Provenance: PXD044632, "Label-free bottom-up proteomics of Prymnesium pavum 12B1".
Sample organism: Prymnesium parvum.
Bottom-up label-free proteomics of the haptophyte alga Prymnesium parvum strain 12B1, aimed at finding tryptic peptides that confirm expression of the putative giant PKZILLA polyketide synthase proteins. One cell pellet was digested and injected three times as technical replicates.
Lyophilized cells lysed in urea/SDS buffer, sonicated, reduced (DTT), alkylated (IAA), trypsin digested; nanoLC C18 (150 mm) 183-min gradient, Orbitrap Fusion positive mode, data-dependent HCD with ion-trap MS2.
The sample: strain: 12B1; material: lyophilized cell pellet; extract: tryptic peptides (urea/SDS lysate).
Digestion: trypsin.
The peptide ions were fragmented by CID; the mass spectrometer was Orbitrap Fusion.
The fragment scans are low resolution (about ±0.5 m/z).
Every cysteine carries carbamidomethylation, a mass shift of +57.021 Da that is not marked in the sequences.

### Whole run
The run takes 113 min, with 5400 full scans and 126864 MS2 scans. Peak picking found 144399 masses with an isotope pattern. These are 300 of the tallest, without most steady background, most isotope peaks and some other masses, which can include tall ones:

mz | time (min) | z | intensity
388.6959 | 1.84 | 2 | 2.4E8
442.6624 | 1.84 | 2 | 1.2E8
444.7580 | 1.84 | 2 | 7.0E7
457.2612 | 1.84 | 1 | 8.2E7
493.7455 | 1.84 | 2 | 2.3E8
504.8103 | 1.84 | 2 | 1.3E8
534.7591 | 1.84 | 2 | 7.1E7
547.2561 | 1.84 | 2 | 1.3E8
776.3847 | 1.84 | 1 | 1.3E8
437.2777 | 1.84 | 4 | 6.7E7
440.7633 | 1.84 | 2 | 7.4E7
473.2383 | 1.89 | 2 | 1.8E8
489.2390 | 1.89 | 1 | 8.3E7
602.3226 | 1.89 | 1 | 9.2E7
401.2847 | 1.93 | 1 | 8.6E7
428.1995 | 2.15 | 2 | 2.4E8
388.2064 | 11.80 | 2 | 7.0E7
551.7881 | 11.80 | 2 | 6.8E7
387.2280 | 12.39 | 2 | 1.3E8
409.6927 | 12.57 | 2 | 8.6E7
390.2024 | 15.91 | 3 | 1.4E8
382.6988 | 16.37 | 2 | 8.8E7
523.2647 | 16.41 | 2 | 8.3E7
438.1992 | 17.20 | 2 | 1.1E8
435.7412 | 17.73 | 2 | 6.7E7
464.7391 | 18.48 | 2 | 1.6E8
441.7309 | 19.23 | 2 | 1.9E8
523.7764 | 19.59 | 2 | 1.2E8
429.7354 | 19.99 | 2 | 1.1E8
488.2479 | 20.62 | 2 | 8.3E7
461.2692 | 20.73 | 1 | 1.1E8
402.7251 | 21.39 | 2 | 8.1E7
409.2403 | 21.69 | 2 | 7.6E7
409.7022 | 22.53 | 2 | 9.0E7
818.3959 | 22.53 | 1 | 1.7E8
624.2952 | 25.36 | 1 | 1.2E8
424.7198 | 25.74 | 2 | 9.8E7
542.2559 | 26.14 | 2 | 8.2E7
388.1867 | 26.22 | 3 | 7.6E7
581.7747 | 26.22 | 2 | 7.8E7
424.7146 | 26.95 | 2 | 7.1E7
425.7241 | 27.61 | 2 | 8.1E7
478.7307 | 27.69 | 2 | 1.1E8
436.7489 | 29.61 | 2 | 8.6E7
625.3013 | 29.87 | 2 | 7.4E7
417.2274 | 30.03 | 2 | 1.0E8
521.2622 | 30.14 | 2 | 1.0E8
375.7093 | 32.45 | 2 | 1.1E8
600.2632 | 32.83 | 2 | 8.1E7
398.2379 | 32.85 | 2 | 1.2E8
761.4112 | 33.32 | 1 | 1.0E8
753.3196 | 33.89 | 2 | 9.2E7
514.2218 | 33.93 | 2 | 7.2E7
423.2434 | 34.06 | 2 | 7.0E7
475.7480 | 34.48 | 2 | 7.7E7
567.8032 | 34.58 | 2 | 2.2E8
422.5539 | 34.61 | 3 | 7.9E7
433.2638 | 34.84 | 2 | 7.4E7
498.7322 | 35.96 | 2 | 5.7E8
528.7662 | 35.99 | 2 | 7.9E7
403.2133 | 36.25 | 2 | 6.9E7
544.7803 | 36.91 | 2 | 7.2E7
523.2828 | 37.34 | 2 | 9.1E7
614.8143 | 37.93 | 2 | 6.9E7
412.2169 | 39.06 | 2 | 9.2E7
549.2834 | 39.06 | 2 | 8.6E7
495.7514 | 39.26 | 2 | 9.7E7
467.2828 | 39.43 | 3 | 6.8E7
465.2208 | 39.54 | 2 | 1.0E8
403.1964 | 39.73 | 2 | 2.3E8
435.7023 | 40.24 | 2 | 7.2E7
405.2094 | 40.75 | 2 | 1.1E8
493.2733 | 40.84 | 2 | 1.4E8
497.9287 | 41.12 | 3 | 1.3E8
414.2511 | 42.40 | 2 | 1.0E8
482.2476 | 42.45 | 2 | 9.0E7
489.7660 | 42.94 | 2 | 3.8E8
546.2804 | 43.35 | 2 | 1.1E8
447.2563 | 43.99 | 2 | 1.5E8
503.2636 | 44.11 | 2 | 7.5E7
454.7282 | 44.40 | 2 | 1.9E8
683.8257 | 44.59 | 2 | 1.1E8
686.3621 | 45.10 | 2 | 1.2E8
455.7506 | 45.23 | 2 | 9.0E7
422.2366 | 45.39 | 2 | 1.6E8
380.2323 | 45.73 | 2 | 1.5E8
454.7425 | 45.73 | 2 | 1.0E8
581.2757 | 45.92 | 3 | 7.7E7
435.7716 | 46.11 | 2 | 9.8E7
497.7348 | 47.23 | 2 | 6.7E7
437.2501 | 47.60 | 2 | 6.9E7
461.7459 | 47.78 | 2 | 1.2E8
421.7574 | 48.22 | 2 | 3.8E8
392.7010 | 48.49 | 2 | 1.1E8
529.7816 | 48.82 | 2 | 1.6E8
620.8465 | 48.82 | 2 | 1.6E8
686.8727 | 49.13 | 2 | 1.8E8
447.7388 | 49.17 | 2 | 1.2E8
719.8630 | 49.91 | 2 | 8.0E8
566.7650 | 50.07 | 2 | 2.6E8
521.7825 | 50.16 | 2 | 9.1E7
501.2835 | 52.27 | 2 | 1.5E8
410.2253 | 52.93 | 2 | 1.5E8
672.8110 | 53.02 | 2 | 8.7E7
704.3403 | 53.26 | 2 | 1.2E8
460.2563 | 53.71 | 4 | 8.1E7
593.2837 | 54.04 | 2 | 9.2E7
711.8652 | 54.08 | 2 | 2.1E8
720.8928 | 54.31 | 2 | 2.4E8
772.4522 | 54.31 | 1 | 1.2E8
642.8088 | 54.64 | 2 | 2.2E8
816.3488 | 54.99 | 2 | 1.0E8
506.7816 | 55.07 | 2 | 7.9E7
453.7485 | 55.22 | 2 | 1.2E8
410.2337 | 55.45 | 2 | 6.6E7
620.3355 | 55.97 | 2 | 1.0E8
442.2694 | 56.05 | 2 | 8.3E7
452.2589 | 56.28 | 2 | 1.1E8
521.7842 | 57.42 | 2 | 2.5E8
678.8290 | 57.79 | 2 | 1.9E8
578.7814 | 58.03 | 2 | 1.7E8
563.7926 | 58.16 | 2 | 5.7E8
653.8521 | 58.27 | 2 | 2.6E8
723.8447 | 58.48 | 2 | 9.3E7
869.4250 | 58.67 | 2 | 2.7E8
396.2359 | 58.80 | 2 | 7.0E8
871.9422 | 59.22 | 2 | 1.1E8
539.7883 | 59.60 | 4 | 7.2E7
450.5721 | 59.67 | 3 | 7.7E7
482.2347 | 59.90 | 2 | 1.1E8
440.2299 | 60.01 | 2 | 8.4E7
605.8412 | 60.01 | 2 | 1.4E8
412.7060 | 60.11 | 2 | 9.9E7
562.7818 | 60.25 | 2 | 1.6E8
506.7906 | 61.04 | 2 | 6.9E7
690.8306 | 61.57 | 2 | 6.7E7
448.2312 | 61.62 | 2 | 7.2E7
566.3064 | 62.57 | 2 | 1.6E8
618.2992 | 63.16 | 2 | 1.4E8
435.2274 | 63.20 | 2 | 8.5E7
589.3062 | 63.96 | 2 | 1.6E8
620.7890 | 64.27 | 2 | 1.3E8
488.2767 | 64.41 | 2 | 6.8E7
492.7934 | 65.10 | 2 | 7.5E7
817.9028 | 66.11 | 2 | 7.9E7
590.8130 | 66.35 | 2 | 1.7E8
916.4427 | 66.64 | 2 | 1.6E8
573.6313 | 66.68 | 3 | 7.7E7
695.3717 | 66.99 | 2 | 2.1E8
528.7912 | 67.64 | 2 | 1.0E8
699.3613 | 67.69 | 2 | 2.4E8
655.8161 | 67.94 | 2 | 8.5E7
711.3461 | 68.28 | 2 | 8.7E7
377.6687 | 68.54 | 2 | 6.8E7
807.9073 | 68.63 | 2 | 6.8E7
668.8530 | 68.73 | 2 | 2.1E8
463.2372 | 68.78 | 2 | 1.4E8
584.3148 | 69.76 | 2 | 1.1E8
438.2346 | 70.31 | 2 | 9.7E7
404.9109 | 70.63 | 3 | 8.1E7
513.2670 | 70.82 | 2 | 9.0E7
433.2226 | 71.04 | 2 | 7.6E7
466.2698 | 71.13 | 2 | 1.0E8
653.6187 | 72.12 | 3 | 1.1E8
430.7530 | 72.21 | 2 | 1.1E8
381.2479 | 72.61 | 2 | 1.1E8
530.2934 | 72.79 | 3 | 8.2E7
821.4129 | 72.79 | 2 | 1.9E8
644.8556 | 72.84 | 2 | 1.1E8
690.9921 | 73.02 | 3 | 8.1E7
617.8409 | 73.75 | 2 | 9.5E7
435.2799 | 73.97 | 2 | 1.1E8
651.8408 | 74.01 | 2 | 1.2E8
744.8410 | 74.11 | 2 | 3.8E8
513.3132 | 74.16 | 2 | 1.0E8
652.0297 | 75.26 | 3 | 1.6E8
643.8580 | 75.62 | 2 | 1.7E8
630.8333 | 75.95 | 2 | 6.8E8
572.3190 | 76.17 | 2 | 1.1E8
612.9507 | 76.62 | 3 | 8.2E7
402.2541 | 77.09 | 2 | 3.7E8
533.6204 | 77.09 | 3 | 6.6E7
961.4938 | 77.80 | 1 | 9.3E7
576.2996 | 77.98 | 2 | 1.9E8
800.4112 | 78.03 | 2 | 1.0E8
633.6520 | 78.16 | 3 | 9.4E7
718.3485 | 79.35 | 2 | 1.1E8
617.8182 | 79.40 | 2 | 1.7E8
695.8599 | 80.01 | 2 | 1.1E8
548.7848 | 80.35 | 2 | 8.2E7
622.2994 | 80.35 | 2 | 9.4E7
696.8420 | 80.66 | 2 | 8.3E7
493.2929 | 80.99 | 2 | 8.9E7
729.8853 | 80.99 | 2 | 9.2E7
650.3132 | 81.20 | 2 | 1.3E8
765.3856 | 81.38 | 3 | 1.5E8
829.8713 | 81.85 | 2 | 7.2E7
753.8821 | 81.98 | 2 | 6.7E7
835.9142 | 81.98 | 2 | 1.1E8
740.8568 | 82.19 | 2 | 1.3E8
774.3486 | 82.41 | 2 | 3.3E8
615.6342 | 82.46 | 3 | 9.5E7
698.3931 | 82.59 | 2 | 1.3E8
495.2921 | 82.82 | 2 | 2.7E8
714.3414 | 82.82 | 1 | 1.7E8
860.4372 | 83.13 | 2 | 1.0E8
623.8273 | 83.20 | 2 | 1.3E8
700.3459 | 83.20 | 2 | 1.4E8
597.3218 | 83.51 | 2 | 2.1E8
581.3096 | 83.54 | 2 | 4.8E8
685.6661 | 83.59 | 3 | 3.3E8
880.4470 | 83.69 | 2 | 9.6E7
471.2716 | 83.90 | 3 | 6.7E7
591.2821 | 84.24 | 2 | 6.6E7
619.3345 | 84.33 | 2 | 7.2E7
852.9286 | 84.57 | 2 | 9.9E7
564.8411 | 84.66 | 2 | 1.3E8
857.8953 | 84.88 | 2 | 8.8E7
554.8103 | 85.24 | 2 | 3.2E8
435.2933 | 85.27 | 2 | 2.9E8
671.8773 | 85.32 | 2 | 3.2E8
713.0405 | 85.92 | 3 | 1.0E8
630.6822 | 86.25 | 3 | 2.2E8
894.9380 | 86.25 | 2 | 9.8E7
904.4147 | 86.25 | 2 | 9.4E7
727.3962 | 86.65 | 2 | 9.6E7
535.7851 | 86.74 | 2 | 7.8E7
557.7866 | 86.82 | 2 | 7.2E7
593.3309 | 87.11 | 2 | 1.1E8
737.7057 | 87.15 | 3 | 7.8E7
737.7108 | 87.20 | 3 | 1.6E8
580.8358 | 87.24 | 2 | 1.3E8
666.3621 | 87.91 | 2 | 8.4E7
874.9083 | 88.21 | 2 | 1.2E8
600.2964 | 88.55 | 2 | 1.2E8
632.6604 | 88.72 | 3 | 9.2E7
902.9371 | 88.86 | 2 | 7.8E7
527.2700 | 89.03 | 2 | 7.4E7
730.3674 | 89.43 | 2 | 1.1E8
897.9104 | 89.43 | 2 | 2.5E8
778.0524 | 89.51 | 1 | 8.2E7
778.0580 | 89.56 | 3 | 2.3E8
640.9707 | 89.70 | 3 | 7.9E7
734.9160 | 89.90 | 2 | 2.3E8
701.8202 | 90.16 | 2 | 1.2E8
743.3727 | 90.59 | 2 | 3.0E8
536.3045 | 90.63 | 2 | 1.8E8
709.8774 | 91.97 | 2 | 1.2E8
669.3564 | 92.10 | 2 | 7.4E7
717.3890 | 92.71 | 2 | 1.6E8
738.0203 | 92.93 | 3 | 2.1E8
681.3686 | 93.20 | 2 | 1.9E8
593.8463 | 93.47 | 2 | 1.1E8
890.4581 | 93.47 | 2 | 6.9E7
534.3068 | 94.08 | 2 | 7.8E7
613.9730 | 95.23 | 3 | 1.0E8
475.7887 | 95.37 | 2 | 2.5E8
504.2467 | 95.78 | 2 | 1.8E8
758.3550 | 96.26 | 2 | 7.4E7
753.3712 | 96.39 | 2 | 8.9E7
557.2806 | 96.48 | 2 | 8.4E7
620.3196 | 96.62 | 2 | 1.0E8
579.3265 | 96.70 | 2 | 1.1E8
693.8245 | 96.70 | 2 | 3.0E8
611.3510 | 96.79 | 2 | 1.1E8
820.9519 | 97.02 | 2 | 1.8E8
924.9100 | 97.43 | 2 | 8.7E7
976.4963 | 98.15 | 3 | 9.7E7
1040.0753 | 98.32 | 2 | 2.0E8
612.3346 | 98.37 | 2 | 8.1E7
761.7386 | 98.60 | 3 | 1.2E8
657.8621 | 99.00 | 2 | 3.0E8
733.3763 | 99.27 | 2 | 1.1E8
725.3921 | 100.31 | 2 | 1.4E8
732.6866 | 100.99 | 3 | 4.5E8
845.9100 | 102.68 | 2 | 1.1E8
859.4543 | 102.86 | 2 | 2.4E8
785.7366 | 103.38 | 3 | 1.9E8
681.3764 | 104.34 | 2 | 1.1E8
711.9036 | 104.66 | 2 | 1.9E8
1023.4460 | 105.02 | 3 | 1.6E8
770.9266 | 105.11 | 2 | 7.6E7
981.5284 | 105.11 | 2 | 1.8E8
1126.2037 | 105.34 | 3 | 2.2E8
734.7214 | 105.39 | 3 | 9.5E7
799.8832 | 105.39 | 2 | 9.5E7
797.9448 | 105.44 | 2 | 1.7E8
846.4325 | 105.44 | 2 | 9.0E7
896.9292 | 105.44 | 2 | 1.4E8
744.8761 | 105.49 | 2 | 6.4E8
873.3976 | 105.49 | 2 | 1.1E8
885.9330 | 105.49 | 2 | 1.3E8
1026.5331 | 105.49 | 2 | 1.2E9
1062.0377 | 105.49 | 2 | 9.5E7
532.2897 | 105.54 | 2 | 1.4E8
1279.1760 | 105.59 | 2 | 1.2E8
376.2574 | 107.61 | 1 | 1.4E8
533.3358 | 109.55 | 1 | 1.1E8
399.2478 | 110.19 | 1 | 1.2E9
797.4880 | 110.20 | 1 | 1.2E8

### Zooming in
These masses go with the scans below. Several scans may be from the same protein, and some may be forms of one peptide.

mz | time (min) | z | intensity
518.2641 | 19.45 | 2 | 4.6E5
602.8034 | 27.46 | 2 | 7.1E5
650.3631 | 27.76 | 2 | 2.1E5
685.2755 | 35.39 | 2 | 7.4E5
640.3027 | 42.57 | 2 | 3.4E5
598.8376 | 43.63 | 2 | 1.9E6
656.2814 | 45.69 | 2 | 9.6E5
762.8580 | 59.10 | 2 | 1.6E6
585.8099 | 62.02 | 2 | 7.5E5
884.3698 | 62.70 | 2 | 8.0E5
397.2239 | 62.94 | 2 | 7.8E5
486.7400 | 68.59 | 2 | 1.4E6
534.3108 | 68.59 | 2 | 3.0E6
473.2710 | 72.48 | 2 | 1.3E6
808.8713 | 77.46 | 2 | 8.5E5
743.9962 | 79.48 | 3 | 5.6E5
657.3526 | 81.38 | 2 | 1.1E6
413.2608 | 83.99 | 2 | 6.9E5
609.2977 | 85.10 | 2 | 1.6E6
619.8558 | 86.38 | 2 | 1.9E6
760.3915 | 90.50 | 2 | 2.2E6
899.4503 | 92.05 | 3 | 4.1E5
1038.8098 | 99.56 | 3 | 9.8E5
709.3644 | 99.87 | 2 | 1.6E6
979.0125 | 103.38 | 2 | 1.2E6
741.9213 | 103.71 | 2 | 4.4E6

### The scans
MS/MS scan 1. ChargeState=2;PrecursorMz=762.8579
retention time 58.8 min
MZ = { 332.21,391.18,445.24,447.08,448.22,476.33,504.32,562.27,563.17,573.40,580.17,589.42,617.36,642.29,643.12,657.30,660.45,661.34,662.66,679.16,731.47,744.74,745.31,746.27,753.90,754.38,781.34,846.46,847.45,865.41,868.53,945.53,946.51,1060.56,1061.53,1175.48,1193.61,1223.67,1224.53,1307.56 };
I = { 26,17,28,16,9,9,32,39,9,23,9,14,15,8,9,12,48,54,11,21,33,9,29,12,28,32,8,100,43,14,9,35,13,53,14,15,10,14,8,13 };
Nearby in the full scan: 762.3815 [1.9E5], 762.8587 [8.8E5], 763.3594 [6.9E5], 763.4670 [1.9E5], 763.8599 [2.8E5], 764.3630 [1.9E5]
Interpreted peaks: 332.21 y3 +NAK; 445.24 y4 +L; 573.40 y5 +Q; 660.45 y6 +S; 731.47 y7 +A; 846.46 y8 +D; 945.53 y9 +V; 1060.56 y10 +D; 1223.67 y11 +Y; 580.17 b5; 865.41 b8 +VDA; 1193.61 b11 +SQL; 1307.56 b12 +N; 642.29 y6-H2O; 447.08 b4-H2O; 562.27 b5-H2O; 661.34 b6-H2O; 1175.48 b11-H2O; 753.90 prec-H2O²⁺; 563.17 b5-H2O M+1; 847.45 y8 M+1; 946.51 y9 M+1; 1061.53 y10 M+1; 1224.53 y11 M+1
Candidate: EATYDVDASQLNAK [high, 99%]

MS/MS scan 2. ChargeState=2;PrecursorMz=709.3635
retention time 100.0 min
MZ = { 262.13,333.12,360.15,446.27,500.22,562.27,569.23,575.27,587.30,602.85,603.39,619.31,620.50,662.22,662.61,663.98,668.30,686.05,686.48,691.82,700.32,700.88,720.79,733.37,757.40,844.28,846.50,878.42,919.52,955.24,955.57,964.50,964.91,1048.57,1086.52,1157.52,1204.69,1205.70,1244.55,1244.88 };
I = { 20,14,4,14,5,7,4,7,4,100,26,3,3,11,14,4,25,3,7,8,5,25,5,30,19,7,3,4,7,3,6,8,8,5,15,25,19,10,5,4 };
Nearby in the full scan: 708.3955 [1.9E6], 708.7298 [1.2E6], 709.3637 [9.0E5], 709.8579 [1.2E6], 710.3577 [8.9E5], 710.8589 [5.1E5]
Interpreted peaks: 562.27 y4; 1204.69 y10; 602.85 y10²⁺; 700.32 prec-H2O²⁺; 1205.70 y10 M+1
Candidate: NVPFDGLIQQMR [low, 60%]

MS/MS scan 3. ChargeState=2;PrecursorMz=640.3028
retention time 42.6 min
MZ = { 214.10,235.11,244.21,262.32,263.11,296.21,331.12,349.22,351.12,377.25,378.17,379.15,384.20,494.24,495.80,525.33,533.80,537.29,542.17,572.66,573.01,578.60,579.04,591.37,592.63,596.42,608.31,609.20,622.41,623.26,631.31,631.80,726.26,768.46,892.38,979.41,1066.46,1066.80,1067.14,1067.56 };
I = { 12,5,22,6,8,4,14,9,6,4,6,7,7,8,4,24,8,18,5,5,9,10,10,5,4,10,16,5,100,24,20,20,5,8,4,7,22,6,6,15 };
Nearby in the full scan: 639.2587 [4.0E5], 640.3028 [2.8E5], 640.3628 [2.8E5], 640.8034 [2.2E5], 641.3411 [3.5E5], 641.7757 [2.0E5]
Interpreted peaks: 262.32 y2 +SR; 349.22 y3 +S; 537.29 y5 +GM; 608.31 y6 +A; 892.38 y9 +GNL; 979.41 y10 +S; 1066.46 y11 +S; 533.80 y11²⁺; 214.10 b2 +NV; 244.21 y2-H2O; 331.12 y3-H2O; 591.37 y6-NH3; 542.17 b6-NH3; 631.31 prec-H2O²⁺; 609.20 y6 M+1
Candidate: NVSSGNLAGMSSR [high, 99%]

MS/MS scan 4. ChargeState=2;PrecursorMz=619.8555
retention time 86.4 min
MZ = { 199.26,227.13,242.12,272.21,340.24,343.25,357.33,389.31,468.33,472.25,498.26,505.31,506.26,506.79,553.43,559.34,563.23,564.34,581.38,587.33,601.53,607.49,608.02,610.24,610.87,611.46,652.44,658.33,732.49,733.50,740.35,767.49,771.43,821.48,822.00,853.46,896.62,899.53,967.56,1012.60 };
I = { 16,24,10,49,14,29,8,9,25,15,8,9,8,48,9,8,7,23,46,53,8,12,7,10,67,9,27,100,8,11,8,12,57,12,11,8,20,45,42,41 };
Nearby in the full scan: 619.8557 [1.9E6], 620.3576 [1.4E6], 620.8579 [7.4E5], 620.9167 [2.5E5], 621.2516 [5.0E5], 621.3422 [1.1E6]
Interpreted peaks: 272.21 y2 +PR; 343.25 y3 +A; 472.25 y4 +E; 587.33 y5 +D; 658.33 y6 +A; 771.43 y7 +L; 899.53 y8 +Q; 1012.60 y9 +L; 506.79 y9²⁺; 227.13 b2 +LL; 340.24 b3 +L; 468.33 b4 +Q; 581.38 b5 +L; 652.44 b6 +A; 767.49 b7 +D; 896.62 b8 +E; 967.56 b9 +A; 564.34 b5-NH3; 199.26 a2; 553.43 a5; 610.87 prec-H2O²⁺
Candidate: LLLQLADEAPR [high, 99%]

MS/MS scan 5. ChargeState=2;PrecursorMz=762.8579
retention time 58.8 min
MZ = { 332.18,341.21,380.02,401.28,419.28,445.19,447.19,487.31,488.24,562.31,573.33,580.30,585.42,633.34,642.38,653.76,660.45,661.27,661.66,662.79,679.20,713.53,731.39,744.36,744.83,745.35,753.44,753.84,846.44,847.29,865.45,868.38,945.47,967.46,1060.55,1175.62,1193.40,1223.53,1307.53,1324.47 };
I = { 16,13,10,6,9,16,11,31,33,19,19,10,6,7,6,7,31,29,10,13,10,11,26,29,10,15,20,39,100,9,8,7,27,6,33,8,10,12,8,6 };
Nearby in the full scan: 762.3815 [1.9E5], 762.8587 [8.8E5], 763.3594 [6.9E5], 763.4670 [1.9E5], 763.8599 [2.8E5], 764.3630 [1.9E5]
The same precursor as scan 1 and at about the same time. Shared peaks include that scan's y4, y5, y6, y7, y8, y9, y10 and y11.
Interpreted peaks: 332.18 y3 +NAK; 445.19 y4 +L; 573.33 y5 +Q; 660.45 y6 +S; 731.39 y7 +A; 846.44 y8 +D; 945.47 y9 +V; 1060.55 y10 +D; 1223.53 y11 +Y; 662.79 y12²⁺ +T; 580.30 b5; 679.20 b6 +V; 865.45 b8 +DA; 1193.40 b11 +SQL; 1307.53 b12 +N; 642.38 y6-H2O; 653.76 y12-H2O²⁺; 447.19 b4-H2O; 562.31 b5-H2O; 1175.62 b11-H2O; 753.84 prec-H2O²⁺
Candidate: EATYDVDASQLNAK [high, 99%]

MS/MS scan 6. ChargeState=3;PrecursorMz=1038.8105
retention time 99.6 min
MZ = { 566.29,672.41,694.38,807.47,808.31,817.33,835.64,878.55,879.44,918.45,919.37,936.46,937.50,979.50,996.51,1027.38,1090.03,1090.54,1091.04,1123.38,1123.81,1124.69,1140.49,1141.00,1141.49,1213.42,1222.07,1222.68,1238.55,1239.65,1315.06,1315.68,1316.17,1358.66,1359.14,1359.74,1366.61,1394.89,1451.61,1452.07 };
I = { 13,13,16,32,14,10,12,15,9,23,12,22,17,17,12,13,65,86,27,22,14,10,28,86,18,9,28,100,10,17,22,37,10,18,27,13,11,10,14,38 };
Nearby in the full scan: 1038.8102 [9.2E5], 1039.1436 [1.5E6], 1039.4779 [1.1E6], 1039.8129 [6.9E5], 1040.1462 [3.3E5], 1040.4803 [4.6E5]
Interpreted peaks: 566.29 y4; 694.38 y5 +Q; 807.47 y6 +L; 878.55 y7 +A; 979.50 y8 +T; 1238.55 y11 +DGS; 1366.61 y13 +GA; 1090.03 y20²⁺; 1141.00 y21²⁺ +T; 1222.07 y22²⁺ +Y; 1315.06 y23²⁺ +W; 1358.66 y24²⁺ +S; 1452.07 y26²⁺ +DA; 672.41 b6; 936.46 b8 +YT; 996.51 b18²⁺; 817.33 b7-H2O; 918.45 b8-H2O; 808.31 y6 M+1; 879.44 y7 M+1; 919.37 b8-H2O M+1; 937.50 b8 M+1
Candidate: VIDASWYTPDDNDKQGADGSTALQDYIR [high, 99%]

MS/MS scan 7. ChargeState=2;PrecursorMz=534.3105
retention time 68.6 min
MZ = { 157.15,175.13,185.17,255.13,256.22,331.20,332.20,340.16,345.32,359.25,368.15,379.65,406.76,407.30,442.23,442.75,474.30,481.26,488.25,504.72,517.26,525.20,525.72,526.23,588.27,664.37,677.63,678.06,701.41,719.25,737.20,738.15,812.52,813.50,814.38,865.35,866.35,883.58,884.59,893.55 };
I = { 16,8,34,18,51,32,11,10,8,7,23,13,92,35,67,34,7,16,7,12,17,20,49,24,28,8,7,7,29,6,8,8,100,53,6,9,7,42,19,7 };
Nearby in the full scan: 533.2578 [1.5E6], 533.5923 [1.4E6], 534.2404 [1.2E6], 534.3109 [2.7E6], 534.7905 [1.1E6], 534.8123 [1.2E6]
Interpreted peaks: 175.13 y1 +R; 359.25 y3 +IA; 488.25 y4 +E; 812.52 y7 +PNL; 406.76 y7²⁺; 883.58 y8 +A; 442.23 y8²⁺; 185.17 b2 +AL; 256.22 b3 +A; 893.55 b9; 157.15 a2 or y1-H2O; 525.72 prec-H2O²⁺; 526.23 prec-NH3²⁺; 813.50 y7 M+1; 884.59 y8 M+1
Candidate: ALAPNLEIAR [high, 99%]

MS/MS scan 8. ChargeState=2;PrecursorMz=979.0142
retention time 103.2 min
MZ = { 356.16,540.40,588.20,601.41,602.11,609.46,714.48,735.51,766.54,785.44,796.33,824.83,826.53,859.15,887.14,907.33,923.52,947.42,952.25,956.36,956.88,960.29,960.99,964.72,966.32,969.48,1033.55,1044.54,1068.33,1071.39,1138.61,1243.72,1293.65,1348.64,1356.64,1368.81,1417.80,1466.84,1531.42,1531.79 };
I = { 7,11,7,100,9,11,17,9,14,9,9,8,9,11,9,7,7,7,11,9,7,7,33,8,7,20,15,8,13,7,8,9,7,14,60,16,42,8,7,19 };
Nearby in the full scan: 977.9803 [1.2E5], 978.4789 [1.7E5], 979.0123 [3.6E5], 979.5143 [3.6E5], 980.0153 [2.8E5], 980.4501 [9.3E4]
Interpreted peaks: 601.41 y5; 714.48 y6 +I; 785.44 y7 +A; 1033.55 y9 +FT; 1417.80 y13; 1531.79 y14 +N; 887.14 y16²⁺ +LQ; 540.40 b5; 766.54 b7 +PE; 1243.72 b12; 1356.64 b13 +I; 609.46 a6
Candidate: LALQNPESAFTAIPEEVK [high, 99%]

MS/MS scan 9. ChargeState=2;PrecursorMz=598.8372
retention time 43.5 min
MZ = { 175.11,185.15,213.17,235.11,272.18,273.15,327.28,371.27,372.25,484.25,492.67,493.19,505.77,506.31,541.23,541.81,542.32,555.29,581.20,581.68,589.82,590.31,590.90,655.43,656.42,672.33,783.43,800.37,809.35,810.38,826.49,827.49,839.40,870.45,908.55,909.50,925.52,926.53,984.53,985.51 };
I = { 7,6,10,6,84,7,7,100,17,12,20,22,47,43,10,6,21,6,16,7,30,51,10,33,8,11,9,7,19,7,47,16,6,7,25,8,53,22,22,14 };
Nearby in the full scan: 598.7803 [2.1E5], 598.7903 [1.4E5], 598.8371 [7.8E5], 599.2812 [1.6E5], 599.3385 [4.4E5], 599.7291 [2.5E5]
Interpreted peaks: 175.11 y1 +R; 272.18 y2 +P; 371.27 y3 +V; 484.25 y4 +I; 655.43 y6 +GN; 783.43 y7 +Q; 870.45 y8 +S; 984.53 y9 +N; 492.67 y9²⁺; 213.17 b2 +VI; 327.28 b3 +N; 542.32 b5 +SQ; 826.49 b8 +GNI; 925.52 b9 +V; 809.35 b8-NH3; 908.55 b9-NH3; 185.15 a2; 590.31 prec-H2O²⁺; 372.25 y3 M+1; 656.42 y6 M+1; 810.38 b8-NH3 M+1; 827.49 b8 M+1; 909.50 b9-NH3 M+1; 926.53 b9 M+1; 985.51 y9 M+1
Candidate: VINSQGNIVPR [high, 99%]

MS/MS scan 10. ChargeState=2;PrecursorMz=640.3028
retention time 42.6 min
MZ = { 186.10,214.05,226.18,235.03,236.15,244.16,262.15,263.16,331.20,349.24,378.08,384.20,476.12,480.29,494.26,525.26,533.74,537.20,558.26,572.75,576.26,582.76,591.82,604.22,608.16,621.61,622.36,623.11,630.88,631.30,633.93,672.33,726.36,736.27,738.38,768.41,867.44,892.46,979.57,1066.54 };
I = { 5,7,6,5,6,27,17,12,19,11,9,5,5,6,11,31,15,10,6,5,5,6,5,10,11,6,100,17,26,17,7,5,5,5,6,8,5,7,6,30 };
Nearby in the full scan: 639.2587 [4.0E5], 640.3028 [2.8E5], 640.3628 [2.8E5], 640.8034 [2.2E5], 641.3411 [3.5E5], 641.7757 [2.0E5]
The same precursor as scan 3 and at about the same time. Shared peaks include that scan's y2, y3, y5, y6, y9, y10, y11 and y11²⁺.
Interpreted peaks: 262.15 y2 +SR; 349.24 y3 +S; 480.29 y4 +M; 537.20 y5 +G; 608.16 y6 +A; 892.46 y9 +GNL; 979.57 y10 +S; 1066.54 y11 +S; 533.74 y11²⁺; 214.05 b2 +NV; 672.33 b7; 244.16 y2-H2O; 331.20 y3-H2O; 726.36 b8-NH3; 186.10 a2; 631.30 prec-H2O²⁺
Candidate: NVSSGNLAGMSSR [high, 99%]

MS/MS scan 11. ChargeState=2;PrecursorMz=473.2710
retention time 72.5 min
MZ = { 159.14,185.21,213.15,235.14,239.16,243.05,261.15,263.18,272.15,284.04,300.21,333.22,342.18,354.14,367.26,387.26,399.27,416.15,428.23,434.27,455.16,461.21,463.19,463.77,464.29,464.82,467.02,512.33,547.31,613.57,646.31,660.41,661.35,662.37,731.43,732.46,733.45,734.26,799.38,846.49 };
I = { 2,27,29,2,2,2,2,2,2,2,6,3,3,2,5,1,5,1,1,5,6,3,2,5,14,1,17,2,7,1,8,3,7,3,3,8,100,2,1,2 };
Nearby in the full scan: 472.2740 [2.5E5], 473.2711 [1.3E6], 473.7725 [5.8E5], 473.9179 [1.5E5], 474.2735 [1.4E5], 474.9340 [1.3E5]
Interpreted peaks: 333.22 y3 +GEK; 434.27 y4 +T; 547.31 y5 +L; 733.45 y6 +W; 367.26 y6²⁺; 213.15 b2 +VI; 399.27 b3 +W; 512.33 b4 +L; 185.21 a2; 464.29 prec-H2O²⁺; 159.14 W immonium; 734.26 y6 M+1
Candidate: VIWLTGEK [high, 99%]

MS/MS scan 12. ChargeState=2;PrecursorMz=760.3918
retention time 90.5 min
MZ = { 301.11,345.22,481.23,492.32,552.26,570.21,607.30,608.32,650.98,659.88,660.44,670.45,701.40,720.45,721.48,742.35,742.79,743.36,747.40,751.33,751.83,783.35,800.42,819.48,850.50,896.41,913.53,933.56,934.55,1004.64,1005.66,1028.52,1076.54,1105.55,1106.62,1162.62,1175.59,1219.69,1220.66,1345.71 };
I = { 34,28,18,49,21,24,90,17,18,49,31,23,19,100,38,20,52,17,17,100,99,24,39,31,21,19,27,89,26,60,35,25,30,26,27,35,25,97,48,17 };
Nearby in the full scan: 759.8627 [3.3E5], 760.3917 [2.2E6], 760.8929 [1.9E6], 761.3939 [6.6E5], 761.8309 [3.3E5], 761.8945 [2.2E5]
Interpreted peaks: 345.22 y3 +AVR; 492.32 y4 +F; 607.30 y5 +D; 720.45 y6 +L; 819.48 y7 +V; 933.56 y8 +N; 1004.64 y9 +A; 1105.55 y10 +T; 1162.62 y11 +G; 1219.69 y12 +G; 659.88 y13²⁺ +V; 301.11 b3 +SNV; 701.40 b8; 800.42 b9 +V; 913.53 b10 +L; 1028.52 b11 +D; 1175.59 b12 +F; 1345.71 b14 +AV; 650.98 y13-H2O²⁺; 570.21 b7-NH3; 783.35 b9-NH3; 896.41 b10-NH3; 751.33 prec-H2O²⁺; 608.32 y5 M+1; 721.48 y6 M+1; 934.55 y8 M+1; 1005.66 y9 M+1; 1220.66 y12 M+1
Candidate: SNVGGTANVLDFAVR [high, 99%]

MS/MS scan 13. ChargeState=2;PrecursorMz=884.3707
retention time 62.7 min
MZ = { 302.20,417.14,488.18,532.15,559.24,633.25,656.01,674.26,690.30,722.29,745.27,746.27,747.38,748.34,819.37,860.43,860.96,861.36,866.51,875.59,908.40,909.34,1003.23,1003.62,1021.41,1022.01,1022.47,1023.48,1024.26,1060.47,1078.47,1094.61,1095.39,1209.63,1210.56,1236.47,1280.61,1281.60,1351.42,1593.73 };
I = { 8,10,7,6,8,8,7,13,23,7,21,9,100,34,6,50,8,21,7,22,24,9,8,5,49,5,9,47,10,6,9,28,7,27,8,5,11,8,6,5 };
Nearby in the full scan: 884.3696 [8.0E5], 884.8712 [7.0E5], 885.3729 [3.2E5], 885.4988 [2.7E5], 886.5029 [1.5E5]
Interpreted peaks: 532.15 y6; 633.25 y7 +T; 690.30 y8 +G; 747.38 y9 +G; 860.43 y10 +L; 1023.48 y11 +Y; 1094.61 y12 +A; 1209.63 y13 +D; 1280.61 y14 +A; 302.20 b3 +ADD; 488.18 b5 +DA; 559.24 b6 +A; 674.26 b7 +D; 745.27 b8 +A; 908.40 b9 +Y; 1021.41 b10 +L; 1078.47 b11 +G; 1236.47 b13 +GT; 1351.42 b14 +D; 1593.73 b18; 1003.62 b10-H2O; 1060.47 b11-H2O; 417.14 b4 or y5; 875.59 prec-H2O²⁺; 746.27 b8 M+1; 748.34 y9 M+1; 909.34 b9 M+1; 1210.56 y13 M+1; 1281.60 y14 M+1
Candidate: ADDDAADAYLGGTDGGGAR [high, 99%]

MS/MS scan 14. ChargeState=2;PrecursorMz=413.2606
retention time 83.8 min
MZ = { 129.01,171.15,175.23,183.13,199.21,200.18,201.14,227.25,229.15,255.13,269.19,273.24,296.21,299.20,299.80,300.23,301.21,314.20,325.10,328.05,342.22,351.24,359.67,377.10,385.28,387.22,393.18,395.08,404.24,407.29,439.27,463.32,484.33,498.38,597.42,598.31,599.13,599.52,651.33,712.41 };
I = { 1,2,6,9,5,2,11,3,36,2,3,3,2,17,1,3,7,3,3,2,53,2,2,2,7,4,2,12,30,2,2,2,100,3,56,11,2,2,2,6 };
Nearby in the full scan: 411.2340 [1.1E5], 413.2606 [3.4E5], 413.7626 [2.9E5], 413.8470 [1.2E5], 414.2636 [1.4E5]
Interpreted peaks: 175.23 y1 +R; 387.22 y3 +VL; 484.33 y4 +P; 597.42 y5 +L; 299.20 y5²⁺; 712.41 y6 +D; 229.15 b2 +LD; 342.22 b3 +L; 439.27 b4 +P; 201.14 a2; 314.20 a3; 404.24 prec-H2O²⁺; 598.31 y5 M+1
Candidate: LDLPVLR [high, 98%]

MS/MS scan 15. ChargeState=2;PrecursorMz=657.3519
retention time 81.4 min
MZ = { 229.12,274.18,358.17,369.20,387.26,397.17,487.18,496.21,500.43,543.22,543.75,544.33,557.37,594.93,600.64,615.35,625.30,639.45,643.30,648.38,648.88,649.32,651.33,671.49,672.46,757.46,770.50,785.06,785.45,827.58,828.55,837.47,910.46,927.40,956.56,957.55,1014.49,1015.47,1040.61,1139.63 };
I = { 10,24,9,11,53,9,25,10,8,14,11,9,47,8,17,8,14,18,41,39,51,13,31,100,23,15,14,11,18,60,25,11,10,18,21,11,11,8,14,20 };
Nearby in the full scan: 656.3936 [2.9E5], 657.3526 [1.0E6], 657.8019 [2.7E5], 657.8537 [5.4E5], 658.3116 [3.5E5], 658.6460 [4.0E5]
Interpreted peaks: 274.18 y2 +VR; 387.26 y3 +L; 500.43 y4 +L; 557.37 y5 +G; 671.49 y6 +N; 770.50 y7 +V; 827.58 y8 +G; 956.56 y9 +E; 543.22 y10²⁺ +E; 229.12 b2 +LD; 358.17 b3 +E; 487.18 b4 +E; 643.30 b6 +GV; 757.46 b7 +N; 927.40 b9 +GL; 1040.61 b10 +L; 1139.63 b11 +V; 369.20 y3-H2O; 625.30 b6-H2O; 910.46 b9-NH3; 615.35 a6; 648.38 prec-H2O²⁺; 672.46 y6 M+1; 828.55 y8 M+1; 957.55 y9 M+1
Candidate: LDEEGVNGLLVR [high, 99%]

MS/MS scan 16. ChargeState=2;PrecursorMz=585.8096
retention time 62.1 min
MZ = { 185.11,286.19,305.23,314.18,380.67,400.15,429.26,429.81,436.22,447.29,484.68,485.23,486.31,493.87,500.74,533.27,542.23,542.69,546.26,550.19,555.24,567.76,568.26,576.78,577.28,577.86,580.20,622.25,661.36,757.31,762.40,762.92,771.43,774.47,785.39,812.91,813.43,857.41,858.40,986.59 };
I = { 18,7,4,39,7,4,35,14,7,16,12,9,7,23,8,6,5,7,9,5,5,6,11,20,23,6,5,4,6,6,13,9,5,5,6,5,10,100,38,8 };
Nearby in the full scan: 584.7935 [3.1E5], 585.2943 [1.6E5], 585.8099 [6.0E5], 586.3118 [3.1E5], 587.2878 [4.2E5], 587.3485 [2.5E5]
Interpreted peaks: 305.23 y3 +TGK; 436.22 y4 +M; 550.19 y5 +N; 380.67 y7²⁺ +PI; 857.41 y8 +P; 429.26 y8²⁺; 986.59 y9 +E; 493.87 y9²⁺; 185.11 b2 +LA; 314.18 b3 +E; 533.27 y5-NH3; 286.19 a3; 576.78 prec-H2O²⁺; 858.40 y8 M+1
Candidate: LAEPPINMTGK [high, 99%]

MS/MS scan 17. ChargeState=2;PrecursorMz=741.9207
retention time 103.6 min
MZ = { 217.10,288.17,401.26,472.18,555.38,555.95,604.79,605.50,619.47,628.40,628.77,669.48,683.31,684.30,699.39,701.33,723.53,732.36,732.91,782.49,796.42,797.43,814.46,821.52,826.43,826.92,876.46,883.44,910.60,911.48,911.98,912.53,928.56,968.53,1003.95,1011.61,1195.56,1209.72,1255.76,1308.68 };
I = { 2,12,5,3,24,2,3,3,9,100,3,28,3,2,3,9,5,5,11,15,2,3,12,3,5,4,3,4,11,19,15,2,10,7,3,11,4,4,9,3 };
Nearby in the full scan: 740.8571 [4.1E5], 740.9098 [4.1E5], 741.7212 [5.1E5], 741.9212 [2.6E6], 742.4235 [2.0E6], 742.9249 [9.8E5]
Interpreted peaks: 288.17 y2 +LR; 401.26 y3 +I; 555.38 y5 +PG; 669.48 y6 +N; 782.49 y7 +I; 910.60 y8 +Q; 1011.61 y9 +T; 1255.76 y11 +PF; 628.40 y11²⁺; 472.18 b4; 701.33 b6 +TQ; 814.46 b7 +I; 928.56 b8 +N; 1195.56 b11 +PGI; 1308.68 b12 +L; 619.47 y11-H2O²⁺; 683.31 b6-H2O; 796.42 b7-H2O; 797.43 b7-NH3; 911.48 b8-NH3; 732.91 prec-H2O²⁺
Candidate: LNPFTQINPGILR [high, 99%]

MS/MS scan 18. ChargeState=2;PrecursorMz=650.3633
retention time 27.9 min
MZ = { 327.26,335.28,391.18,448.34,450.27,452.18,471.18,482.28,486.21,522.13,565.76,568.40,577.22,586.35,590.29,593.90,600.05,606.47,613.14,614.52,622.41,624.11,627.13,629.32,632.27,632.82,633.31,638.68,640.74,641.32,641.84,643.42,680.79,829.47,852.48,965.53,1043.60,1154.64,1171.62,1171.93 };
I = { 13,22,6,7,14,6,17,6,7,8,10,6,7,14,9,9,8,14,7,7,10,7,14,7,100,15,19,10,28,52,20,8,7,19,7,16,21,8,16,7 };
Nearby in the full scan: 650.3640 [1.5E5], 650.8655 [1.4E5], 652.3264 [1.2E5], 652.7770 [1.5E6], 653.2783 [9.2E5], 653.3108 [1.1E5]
Interpreted peaks: 335.28 y3 +STK; 448.34 y4 +I; 829.47 y8; 1043.60 y10 +VD; 1171.62 y11 +Q; 586.35 y11²⁺; 471.18 b4; 852.48 b8; 965.53 b9 +I; 1154.64 y11-NH3; 641.32 prec-H2O²⁺
Candidate: KQVDNGPLISTK [high, 99%]

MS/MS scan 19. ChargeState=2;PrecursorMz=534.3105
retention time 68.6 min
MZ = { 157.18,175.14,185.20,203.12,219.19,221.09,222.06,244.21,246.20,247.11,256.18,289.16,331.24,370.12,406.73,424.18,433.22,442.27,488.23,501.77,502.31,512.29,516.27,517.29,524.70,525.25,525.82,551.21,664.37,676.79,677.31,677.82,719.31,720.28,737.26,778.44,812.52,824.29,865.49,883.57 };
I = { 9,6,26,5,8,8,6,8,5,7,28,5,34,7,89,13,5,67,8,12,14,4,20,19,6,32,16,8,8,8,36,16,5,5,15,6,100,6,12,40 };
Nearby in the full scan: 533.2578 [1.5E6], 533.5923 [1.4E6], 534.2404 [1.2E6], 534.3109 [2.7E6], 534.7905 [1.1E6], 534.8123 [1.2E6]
The same precursor as scan 7 and at about the same time. Recurring here: scan 7's b2, b3, y1, y4, y7, y7²⁺, y8 and y8²⁺.
Interpreted peaks: 175.14 y1 +R; 246.20 y2 +A; 488.23 y4 +EI; 812.52 y7 +PNL; 406.73 y7²⁺; 883.57 y8 +A; 442.27 y8²⁺; 185.20 b2 +AL; 256.18 b3 +A; 865.49 y8-H2O; 157.18 a2 or y1-H2O; 525.25 prec-H2O²⁺
Candidate: ALAPNLEIAR [high, 99%]

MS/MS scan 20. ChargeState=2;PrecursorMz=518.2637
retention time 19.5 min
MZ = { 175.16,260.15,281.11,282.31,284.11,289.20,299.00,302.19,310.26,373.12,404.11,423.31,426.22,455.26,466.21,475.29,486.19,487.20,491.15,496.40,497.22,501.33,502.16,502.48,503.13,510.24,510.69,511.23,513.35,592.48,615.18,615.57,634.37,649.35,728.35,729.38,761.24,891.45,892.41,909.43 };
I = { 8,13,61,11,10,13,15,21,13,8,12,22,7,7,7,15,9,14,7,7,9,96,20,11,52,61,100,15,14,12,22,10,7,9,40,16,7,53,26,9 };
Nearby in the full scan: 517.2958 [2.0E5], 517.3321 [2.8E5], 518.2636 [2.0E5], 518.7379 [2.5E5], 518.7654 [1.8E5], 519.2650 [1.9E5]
Interpreted peaks: none
Candidate: no confident match

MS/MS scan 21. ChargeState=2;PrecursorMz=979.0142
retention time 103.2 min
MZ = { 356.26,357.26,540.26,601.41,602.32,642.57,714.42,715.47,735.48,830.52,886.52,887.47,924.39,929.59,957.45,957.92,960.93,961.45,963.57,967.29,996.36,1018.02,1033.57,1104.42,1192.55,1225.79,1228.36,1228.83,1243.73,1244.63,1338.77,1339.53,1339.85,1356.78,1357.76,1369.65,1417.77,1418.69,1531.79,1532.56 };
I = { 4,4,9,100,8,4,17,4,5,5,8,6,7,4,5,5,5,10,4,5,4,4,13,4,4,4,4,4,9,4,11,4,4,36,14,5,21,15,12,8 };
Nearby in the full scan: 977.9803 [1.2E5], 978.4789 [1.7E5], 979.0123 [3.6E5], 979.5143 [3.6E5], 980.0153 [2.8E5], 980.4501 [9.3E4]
The same precursor as scan 8 and at about the same time. Recurring here: scan 8's b5, b12, b13, y5, y6, y9, y13 and y14.
Interpreted peaks: 601.41 y5; 714.42 y6 +I; 886.52 y8 +TA; 1033.57 y9 +F; 1417.77 y13; 1531.79 y14 +N; 830.52 y15²⁺ +Q; 540.26 b5; 924.39 b9; 1243.73 b12 +FTA; 1356.78 b13 +I; 357.26 y3-H2O; 1225.79 b12-H2O; 1338.77 b13-H2O; 602.32 y5 M+1; 715.47 y6 M+1; 1244.63 b12 M+1; 1357.76 b13 M+1; 1418.69 y13 M+1
Candidate: LALQNPESAFTAIPEEVK [fairly high, 90%]

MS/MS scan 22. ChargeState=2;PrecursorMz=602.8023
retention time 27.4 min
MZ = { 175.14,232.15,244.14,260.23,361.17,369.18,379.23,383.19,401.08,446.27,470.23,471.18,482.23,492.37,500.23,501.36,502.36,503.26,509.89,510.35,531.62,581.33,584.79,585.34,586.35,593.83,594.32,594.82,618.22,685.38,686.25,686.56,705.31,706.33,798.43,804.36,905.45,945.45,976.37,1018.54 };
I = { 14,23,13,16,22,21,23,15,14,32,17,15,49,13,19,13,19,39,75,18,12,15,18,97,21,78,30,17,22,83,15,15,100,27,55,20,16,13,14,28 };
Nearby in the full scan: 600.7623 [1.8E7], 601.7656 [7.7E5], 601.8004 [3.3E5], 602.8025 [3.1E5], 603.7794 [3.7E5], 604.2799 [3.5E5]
Interpreted peaks: 175.14 y1 +R; 232.15 y2 +G; 369.18 y3 +H; 470.23 y4 +T; 685.38 y6 +SQ; 798.43 y7 +L; 1018.54 y9 +GY; 509.89 y9²⁺; 244.14 b3 +SVG; 581.33 y5-NH3; 502.36 b5-H2O; 379.23 a4; 945.45 a9; 593.83 prec-H2O²⁺; 686.25 y6 M+1
Candidate: SVGYLSQTHGR [high, 99%]

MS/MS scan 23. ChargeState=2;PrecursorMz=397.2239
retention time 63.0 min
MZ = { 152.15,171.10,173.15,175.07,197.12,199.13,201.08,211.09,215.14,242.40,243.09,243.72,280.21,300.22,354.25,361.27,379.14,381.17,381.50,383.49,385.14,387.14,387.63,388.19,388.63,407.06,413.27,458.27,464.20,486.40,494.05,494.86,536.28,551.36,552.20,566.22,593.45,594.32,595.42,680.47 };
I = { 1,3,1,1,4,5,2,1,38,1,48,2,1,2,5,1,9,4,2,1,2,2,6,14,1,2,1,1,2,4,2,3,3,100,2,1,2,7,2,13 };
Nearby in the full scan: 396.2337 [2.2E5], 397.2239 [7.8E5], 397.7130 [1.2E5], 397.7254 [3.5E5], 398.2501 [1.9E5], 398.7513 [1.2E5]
Interpreted peaks: 381.17 y3 +SFK; 551.36 y5 +GI; 680.47 y6 +E; 243.09 b2 +LE; 215.14 a2; 388.19 prec-H2O²⁺; 552.20 y5 M+1
Candidate: LEGISFK [low, 55%]

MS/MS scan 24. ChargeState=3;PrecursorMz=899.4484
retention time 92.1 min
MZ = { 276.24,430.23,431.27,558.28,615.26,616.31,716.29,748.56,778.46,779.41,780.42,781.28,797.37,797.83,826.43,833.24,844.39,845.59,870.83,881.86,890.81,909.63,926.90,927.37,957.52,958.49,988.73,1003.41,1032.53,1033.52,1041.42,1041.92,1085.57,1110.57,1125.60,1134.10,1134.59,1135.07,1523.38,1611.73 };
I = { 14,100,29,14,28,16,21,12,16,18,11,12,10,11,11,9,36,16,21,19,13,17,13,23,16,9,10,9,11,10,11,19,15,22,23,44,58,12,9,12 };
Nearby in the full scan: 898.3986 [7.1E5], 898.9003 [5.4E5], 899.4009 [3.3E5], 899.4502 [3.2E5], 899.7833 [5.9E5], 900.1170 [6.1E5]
Interpreted peaks: 276.24 y2 +TR; 430.23 y4 +PG; 558.28 y5 +Q; 615.26 y6 +G; 716.29 y7 +T; 844.39 y8 +Q; 957.52 y9 +I; 1085.57 y10 +Q; 833.24 y15²⁺; 1611.73 b14; 870.83 b15²⁺ +Q; 927.37 b16²⁺ +I; 1041.92 b18²⁺ +QT; 1134.10 b20²⁺ +GQ; 826.43 y8-H2O; 797.37 b14-H2O²⁺; 1032.53 b18-H2O²⁺; 431.27 y4 M+1; 958.49 y9 M+1
Candidate: IFEALSQIEHCPSVQIQTGQPGTR [fairly high, 90%]

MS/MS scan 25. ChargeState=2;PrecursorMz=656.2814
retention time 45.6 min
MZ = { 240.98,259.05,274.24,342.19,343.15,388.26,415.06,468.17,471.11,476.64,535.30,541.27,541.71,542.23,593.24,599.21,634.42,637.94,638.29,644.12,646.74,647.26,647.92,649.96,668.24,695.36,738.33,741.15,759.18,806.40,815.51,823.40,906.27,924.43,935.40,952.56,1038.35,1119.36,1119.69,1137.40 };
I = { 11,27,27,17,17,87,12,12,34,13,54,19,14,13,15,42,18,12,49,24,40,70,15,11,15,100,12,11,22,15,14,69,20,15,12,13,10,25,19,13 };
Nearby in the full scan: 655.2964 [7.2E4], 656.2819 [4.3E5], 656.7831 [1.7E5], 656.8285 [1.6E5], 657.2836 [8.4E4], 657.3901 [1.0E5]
Interpreted peaks: 274.24 y2 +VR; 388.26 y3 +N; 535.30 y4 +F; 695.36 y5 +C; 823.40 y6 +Q; 952.56 y7 +E; 541.27 y8²⁺ +E; 924.43 b7; 1038.35 b8 +N; 1137.40 b9 +V; 806.40 y6-NH3; 935.40 y7-NH3; 342.19 b3-H2O; 471.11 b4-H2O; 599.21 b5-H2O; 906.27 b7-H2O; 647.26 prec-H2O²⁺
Candidate: ETEEQCFNVR [high, 99%]

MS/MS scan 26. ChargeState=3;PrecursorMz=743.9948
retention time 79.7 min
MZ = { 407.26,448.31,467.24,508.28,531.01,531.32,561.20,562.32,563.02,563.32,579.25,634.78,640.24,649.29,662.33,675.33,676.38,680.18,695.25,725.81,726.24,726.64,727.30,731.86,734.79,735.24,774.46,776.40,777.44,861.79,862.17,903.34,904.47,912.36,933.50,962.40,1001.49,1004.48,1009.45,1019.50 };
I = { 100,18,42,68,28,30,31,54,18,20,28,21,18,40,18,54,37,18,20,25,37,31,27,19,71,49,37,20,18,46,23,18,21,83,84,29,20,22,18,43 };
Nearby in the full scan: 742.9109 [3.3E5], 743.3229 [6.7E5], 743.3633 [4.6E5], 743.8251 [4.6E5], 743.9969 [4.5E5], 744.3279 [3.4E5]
Interpreted peaks: 407.26 y3 +PYK; 508.28 y4 +T; 933.50 y8; 467.24 y8²⁺; 1004.48 y9 +A; 1009.45 b10; 649.29 b13²⁺ +GCA; 861.79 b17²⁺; 912.36 b18²⁺ +T; 640.24 b13-H2O²⁺; 903.34 b18-H2O²⁺
Candidate: HDAPDDGGPFGCAPSQLTPYK [fairly high, 90%]

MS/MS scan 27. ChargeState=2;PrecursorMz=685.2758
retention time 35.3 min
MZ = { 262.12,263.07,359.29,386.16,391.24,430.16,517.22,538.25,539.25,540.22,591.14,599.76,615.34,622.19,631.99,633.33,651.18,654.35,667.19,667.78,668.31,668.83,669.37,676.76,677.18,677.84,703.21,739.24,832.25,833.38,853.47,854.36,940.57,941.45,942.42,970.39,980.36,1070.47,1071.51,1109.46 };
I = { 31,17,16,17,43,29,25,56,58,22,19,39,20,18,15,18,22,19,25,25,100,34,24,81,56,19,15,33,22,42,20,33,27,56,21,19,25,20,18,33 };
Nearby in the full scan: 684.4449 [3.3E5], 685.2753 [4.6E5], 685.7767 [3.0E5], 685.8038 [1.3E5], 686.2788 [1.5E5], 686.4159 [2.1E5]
Interpreted peaks: 262.12 y2 +SR; 391.24 y3 +E; 538.25 y4 +F; 667.19 y5 +E; 853.47 y7 +DA; 430.16 b4; 517.22 b5 +S; 703.21 b7 +DA; 832.25 b8 +E; 676.76 prec-H2O²⁺
Candidate: GDQESDAEFESR [high, 99%]

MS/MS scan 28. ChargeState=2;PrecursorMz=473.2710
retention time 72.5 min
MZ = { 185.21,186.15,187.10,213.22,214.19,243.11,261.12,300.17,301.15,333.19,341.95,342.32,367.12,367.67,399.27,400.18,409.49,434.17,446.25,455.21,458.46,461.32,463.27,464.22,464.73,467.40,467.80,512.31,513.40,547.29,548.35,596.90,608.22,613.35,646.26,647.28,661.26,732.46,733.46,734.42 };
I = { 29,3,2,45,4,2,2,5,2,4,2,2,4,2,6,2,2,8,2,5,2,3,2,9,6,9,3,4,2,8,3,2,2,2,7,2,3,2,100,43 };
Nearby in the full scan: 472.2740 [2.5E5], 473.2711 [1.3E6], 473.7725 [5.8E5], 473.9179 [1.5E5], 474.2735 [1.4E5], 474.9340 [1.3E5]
Same precursor as scan 11 and at about the same time. The peaks in common include scan 11's b2, b3, b4, y3, y4, y5 and y6.
Interpreted peaks: 333.19 y3 +GEK; 434.17 y4 +T; 547.29 y5 +L; 733.46 y6 +W; 213.22 b2 +VI; 399.27 b3 +W; 512.31 b4 +L; 613.35 b5 +T; 185.21 a2; 464.22 prec-H2O²⁺; 400.18 b3 M+1; 513.40 b4 M+1; 548.35 y5 M+1; 734.42 y6 M+1
Candidate: VIWLTGEK [high, 98%]

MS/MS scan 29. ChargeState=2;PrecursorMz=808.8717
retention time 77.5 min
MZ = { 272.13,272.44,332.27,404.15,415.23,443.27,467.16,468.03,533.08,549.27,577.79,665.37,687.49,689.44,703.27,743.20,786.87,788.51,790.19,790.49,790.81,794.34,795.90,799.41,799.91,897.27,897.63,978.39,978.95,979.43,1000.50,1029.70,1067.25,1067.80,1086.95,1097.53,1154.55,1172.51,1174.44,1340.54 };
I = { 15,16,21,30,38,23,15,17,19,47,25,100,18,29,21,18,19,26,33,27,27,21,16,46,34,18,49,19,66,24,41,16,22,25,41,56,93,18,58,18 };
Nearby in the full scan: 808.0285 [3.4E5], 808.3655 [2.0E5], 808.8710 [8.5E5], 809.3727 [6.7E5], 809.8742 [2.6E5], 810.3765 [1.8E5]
Interpreted peaks: 332.27 y3 +GQK; 689.44 y6 +EDI; 788.51 y7 +V; 1000.50 y9 +PD; 1097.53 y10 +P; 549.27 y10²⁺; 1154.55 y11 +G; 577.79 y11²⁺; 1340.54 y13 +GE; 1172.51 b11; 443.27 y8-H2O²⁺; 799.41 prec-H2O²⁺
Candidate: EFGEGPPDVEDIGQK [high, 99%]

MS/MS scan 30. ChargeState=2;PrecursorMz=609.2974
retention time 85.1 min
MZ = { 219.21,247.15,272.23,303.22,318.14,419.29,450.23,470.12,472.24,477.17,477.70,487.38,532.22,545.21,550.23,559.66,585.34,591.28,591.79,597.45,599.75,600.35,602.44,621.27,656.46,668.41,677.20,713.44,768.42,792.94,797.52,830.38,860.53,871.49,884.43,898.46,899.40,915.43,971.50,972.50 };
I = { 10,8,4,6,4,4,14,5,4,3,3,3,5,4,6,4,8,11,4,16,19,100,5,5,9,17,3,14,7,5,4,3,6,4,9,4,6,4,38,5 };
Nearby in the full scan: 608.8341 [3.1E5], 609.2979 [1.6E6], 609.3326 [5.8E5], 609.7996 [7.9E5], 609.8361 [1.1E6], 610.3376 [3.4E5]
Interpreted peaks: 303.22 y2 +QR; 450.23 y3 +F; 597.45 y4 +F; 668.41 y5 +A; 797.52 y6 +E; 884.43 y7 +S; 971.50 y8 +S; 247.15 b2 +VF; 550.23 b5 +SSE; 621.27 b6 +A; 768.42 b7 +F; 915.43 b8 +F; 532.22 b5-H2O; 219.21 a2; 600.35 prec-H2O²⁺; 972.50 y8 M+1
Candidate: VFSSEAFFQR [high, 99%]

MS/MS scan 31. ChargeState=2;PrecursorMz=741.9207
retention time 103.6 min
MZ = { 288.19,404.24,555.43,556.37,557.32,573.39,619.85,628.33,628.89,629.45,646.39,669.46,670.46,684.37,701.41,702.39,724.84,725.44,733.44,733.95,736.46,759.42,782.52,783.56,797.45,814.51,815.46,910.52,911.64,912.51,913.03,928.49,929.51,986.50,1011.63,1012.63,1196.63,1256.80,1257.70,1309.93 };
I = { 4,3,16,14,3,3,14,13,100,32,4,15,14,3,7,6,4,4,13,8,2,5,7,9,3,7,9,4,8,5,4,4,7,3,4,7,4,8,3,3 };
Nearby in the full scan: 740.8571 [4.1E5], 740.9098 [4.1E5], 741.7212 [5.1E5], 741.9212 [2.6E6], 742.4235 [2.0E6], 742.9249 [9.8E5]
Same precursor as scan 17 and at about the same time. The peaks in common include scan 17's b7, b8, y2, y5, y6, y7, y9 and y11²⁺.
Interpreted peaks: 288.19 y2 +LR; 555.43 y5 +PGI; 669.46 y6 +N; 782.52 y7 +I; 1011.63 y9 +TQ; 628.33 y11²⁺ +PF; 573.39 b5; 701.41 b6 +Q; 814.51 b7 +I; 928.49 b8 +N; 684.37 b6-NH3; 797.45 b7-NH3; 911.64 b8-NH3; 619.85 y11-H2O²⁺ or y11-NH3²⁺; 912.51 b8-NH3 M+1
Candidate: LNPFTQINPGILR [high, 99%]

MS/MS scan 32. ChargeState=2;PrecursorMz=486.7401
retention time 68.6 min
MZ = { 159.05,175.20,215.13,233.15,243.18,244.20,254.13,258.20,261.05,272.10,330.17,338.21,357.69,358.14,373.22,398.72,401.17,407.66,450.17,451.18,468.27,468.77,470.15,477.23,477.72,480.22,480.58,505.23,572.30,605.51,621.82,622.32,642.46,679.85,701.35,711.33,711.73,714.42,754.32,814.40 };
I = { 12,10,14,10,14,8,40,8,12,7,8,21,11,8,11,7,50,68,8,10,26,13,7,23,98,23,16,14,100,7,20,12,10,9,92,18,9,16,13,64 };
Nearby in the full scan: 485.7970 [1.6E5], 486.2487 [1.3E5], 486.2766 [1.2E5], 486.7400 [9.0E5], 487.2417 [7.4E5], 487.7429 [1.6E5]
Interpreted peaks: 175.20 y1 +R; 338.21 y2 +Y; 572.30 y4 +SF; 701.35 y5 +E; 814.40 y6 +L; 407.66 y6²⁺; 451.18 y7²⁺ +S; 159.05 b2 +AS; 272.10 b3 +L; 401.17 b4 +E; 468.27 y3-NH3; 398.72 y6-H2O²⁺; 254.13 b3-H2O; 470.15 b5-H2O; 373.22 a4; 477.72 prec-H2O²⁺
Candidate: ASLESFYR [high, 99%]

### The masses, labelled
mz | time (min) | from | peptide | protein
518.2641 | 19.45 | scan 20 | unlabelled | -
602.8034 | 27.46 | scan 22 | SVGYLSQTHGR | Helicase ATP-binding domain-containing protein (A0AB34JNK0)
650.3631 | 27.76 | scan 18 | KQVDNGPLISTK | MABP domain-containing protein (A0AB34IS77)
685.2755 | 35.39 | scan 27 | GDQESDAEFESR | FACT complex subunit (A0AB34IUC8)
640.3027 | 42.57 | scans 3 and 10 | NVSSGNLAGMSSR | Uncharacterized protein (A0AB34KAA6)
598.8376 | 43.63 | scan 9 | VINSQGNIVPR | Uncharacterized protein (A0AB34KAA6)
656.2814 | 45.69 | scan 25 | ETEEQCFNVR | FACT complex subunit (A0AB34IUC8)
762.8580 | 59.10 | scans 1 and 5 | EATYDVDASQLNAK | FACT complex subunit (A0AB34IUC8)
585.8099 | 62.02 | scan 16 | LAEPPINMTGK | Uncharacterized protein (A0AB34KAA6)
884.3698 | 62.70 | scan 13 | ADDDAADAYLGGTDGGGAR | Septin-type G domain-containing protein (A0AB34JH60)
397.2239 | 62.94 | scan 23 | LEGISFK (uncertain) | Helicase ATP-binding domain-containing protein (A0AB34JNK0), if the peptide is right
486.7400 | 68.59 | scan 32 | ASLESFYR | Uncharacterized protein (A0AB34KAA6)
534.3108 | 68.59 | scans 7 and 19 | ALAPNLEIAR | Uncharacterized protein (A0AB34KAA6)
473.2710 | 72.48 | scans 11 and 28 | VIWLTGEK | Uncharacterized protein (A0AB34KAA6)
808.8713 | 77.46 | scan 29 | EFGEGPPDVEDIGQK | Helicase ATP-binding domain-containing protein (A0AB34JNK0)
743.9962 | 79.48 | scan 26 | HDAPDDGGPFGCAPSQLTPYK | MABP domain-containing protein (A0AB34IS77)
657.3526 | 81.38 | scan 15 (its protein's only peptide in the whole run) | LDEEGVNGLLVR | Protein kinase domain-containing protein (A0AB34JNB5) (rests on one peptide)
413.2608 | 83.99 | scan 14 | LDLPVLR | Septin-type G domain-containing protein (A0AB34JH60)
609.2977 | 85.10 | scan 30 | VFSSEAFFQR | Helicase ATP-binding domain-containing protein (A0AB34JNK0)
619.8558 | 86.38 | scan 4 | LLLQLADEAPR | Septin-type G domain-containing protein (A0AB34JH60)
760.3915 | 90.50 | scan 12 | SNVGGTANVLDFAVR | Uncharacterized protein (A0AB34KAA6)
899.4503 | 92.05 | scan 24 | IFEALSQIEHCPSVQIQTGQPGTR | Histone deacetylase (A0AB34IG96)
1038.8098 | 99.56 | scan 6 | VIDASWYTPDDNDKQGADGSTALQDYIR | Uncharacterized protein (A0AB34KAA6)
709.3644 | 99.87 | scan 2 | NVPFDGLIQQMR (uncertain) | Uncharacterized protein (A0AB34KAA6), if the peptide is right
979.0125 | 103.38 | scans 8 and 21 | LALQNPESAFTAIPEEVK | Uncharacterized protein (A0AB34KAA6)
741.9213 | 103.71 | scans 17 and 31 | LNPFTQINPGILR | MABP domain-containing protein (A0AB34IS77)

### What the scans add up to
- Scans 1, 5, 25 and 27: 3 peptides of FACT complex subunit (AB1Y20_007226, A0AB34IUC8). These scans cover residues 150-161, 232-241 and 271-284 of its 421 residues.
- Scans 3, 6, 7, 8, 9, 10, 11, 12, 16, 19, 21, 28 and 32: 9 peptides of Uncharacterized protein (AB1Y20_001099, A0AB34KAA6). These scans cover residues 38-65, 250-262, 497-504, 918-927, 1077-1084, 1134-1144, 1279-1289, 1542-1556 and 1659-1676 of its 2120 residues. Scan 2 may belong here too.
- Scans 4, 13 and 14: 3 peptides of Septin-type G domain-containing protein (AB1Y20_023589, A0AB34JH60). These scans cover residues 45-51, 126-136 and 343-361 of its 1145 residues.
- Scans 17, 18, 26 and 31: 3 peptides of MABP domain-containing protein (AB1Y20_007908, A0AB34IS77). These scans cover residues 90-110, 139-150 and 205-217 of its 221 residues.
- Scans 22, 29 and 30: 3 peptides of Helicase ATP-binding domain-containing protein (AB1Y20_018555, A0AB34JNK0). These scans cover residues 19-33, 93-102 and 455-465 of its 845 residues. Scan 23 may belong here too.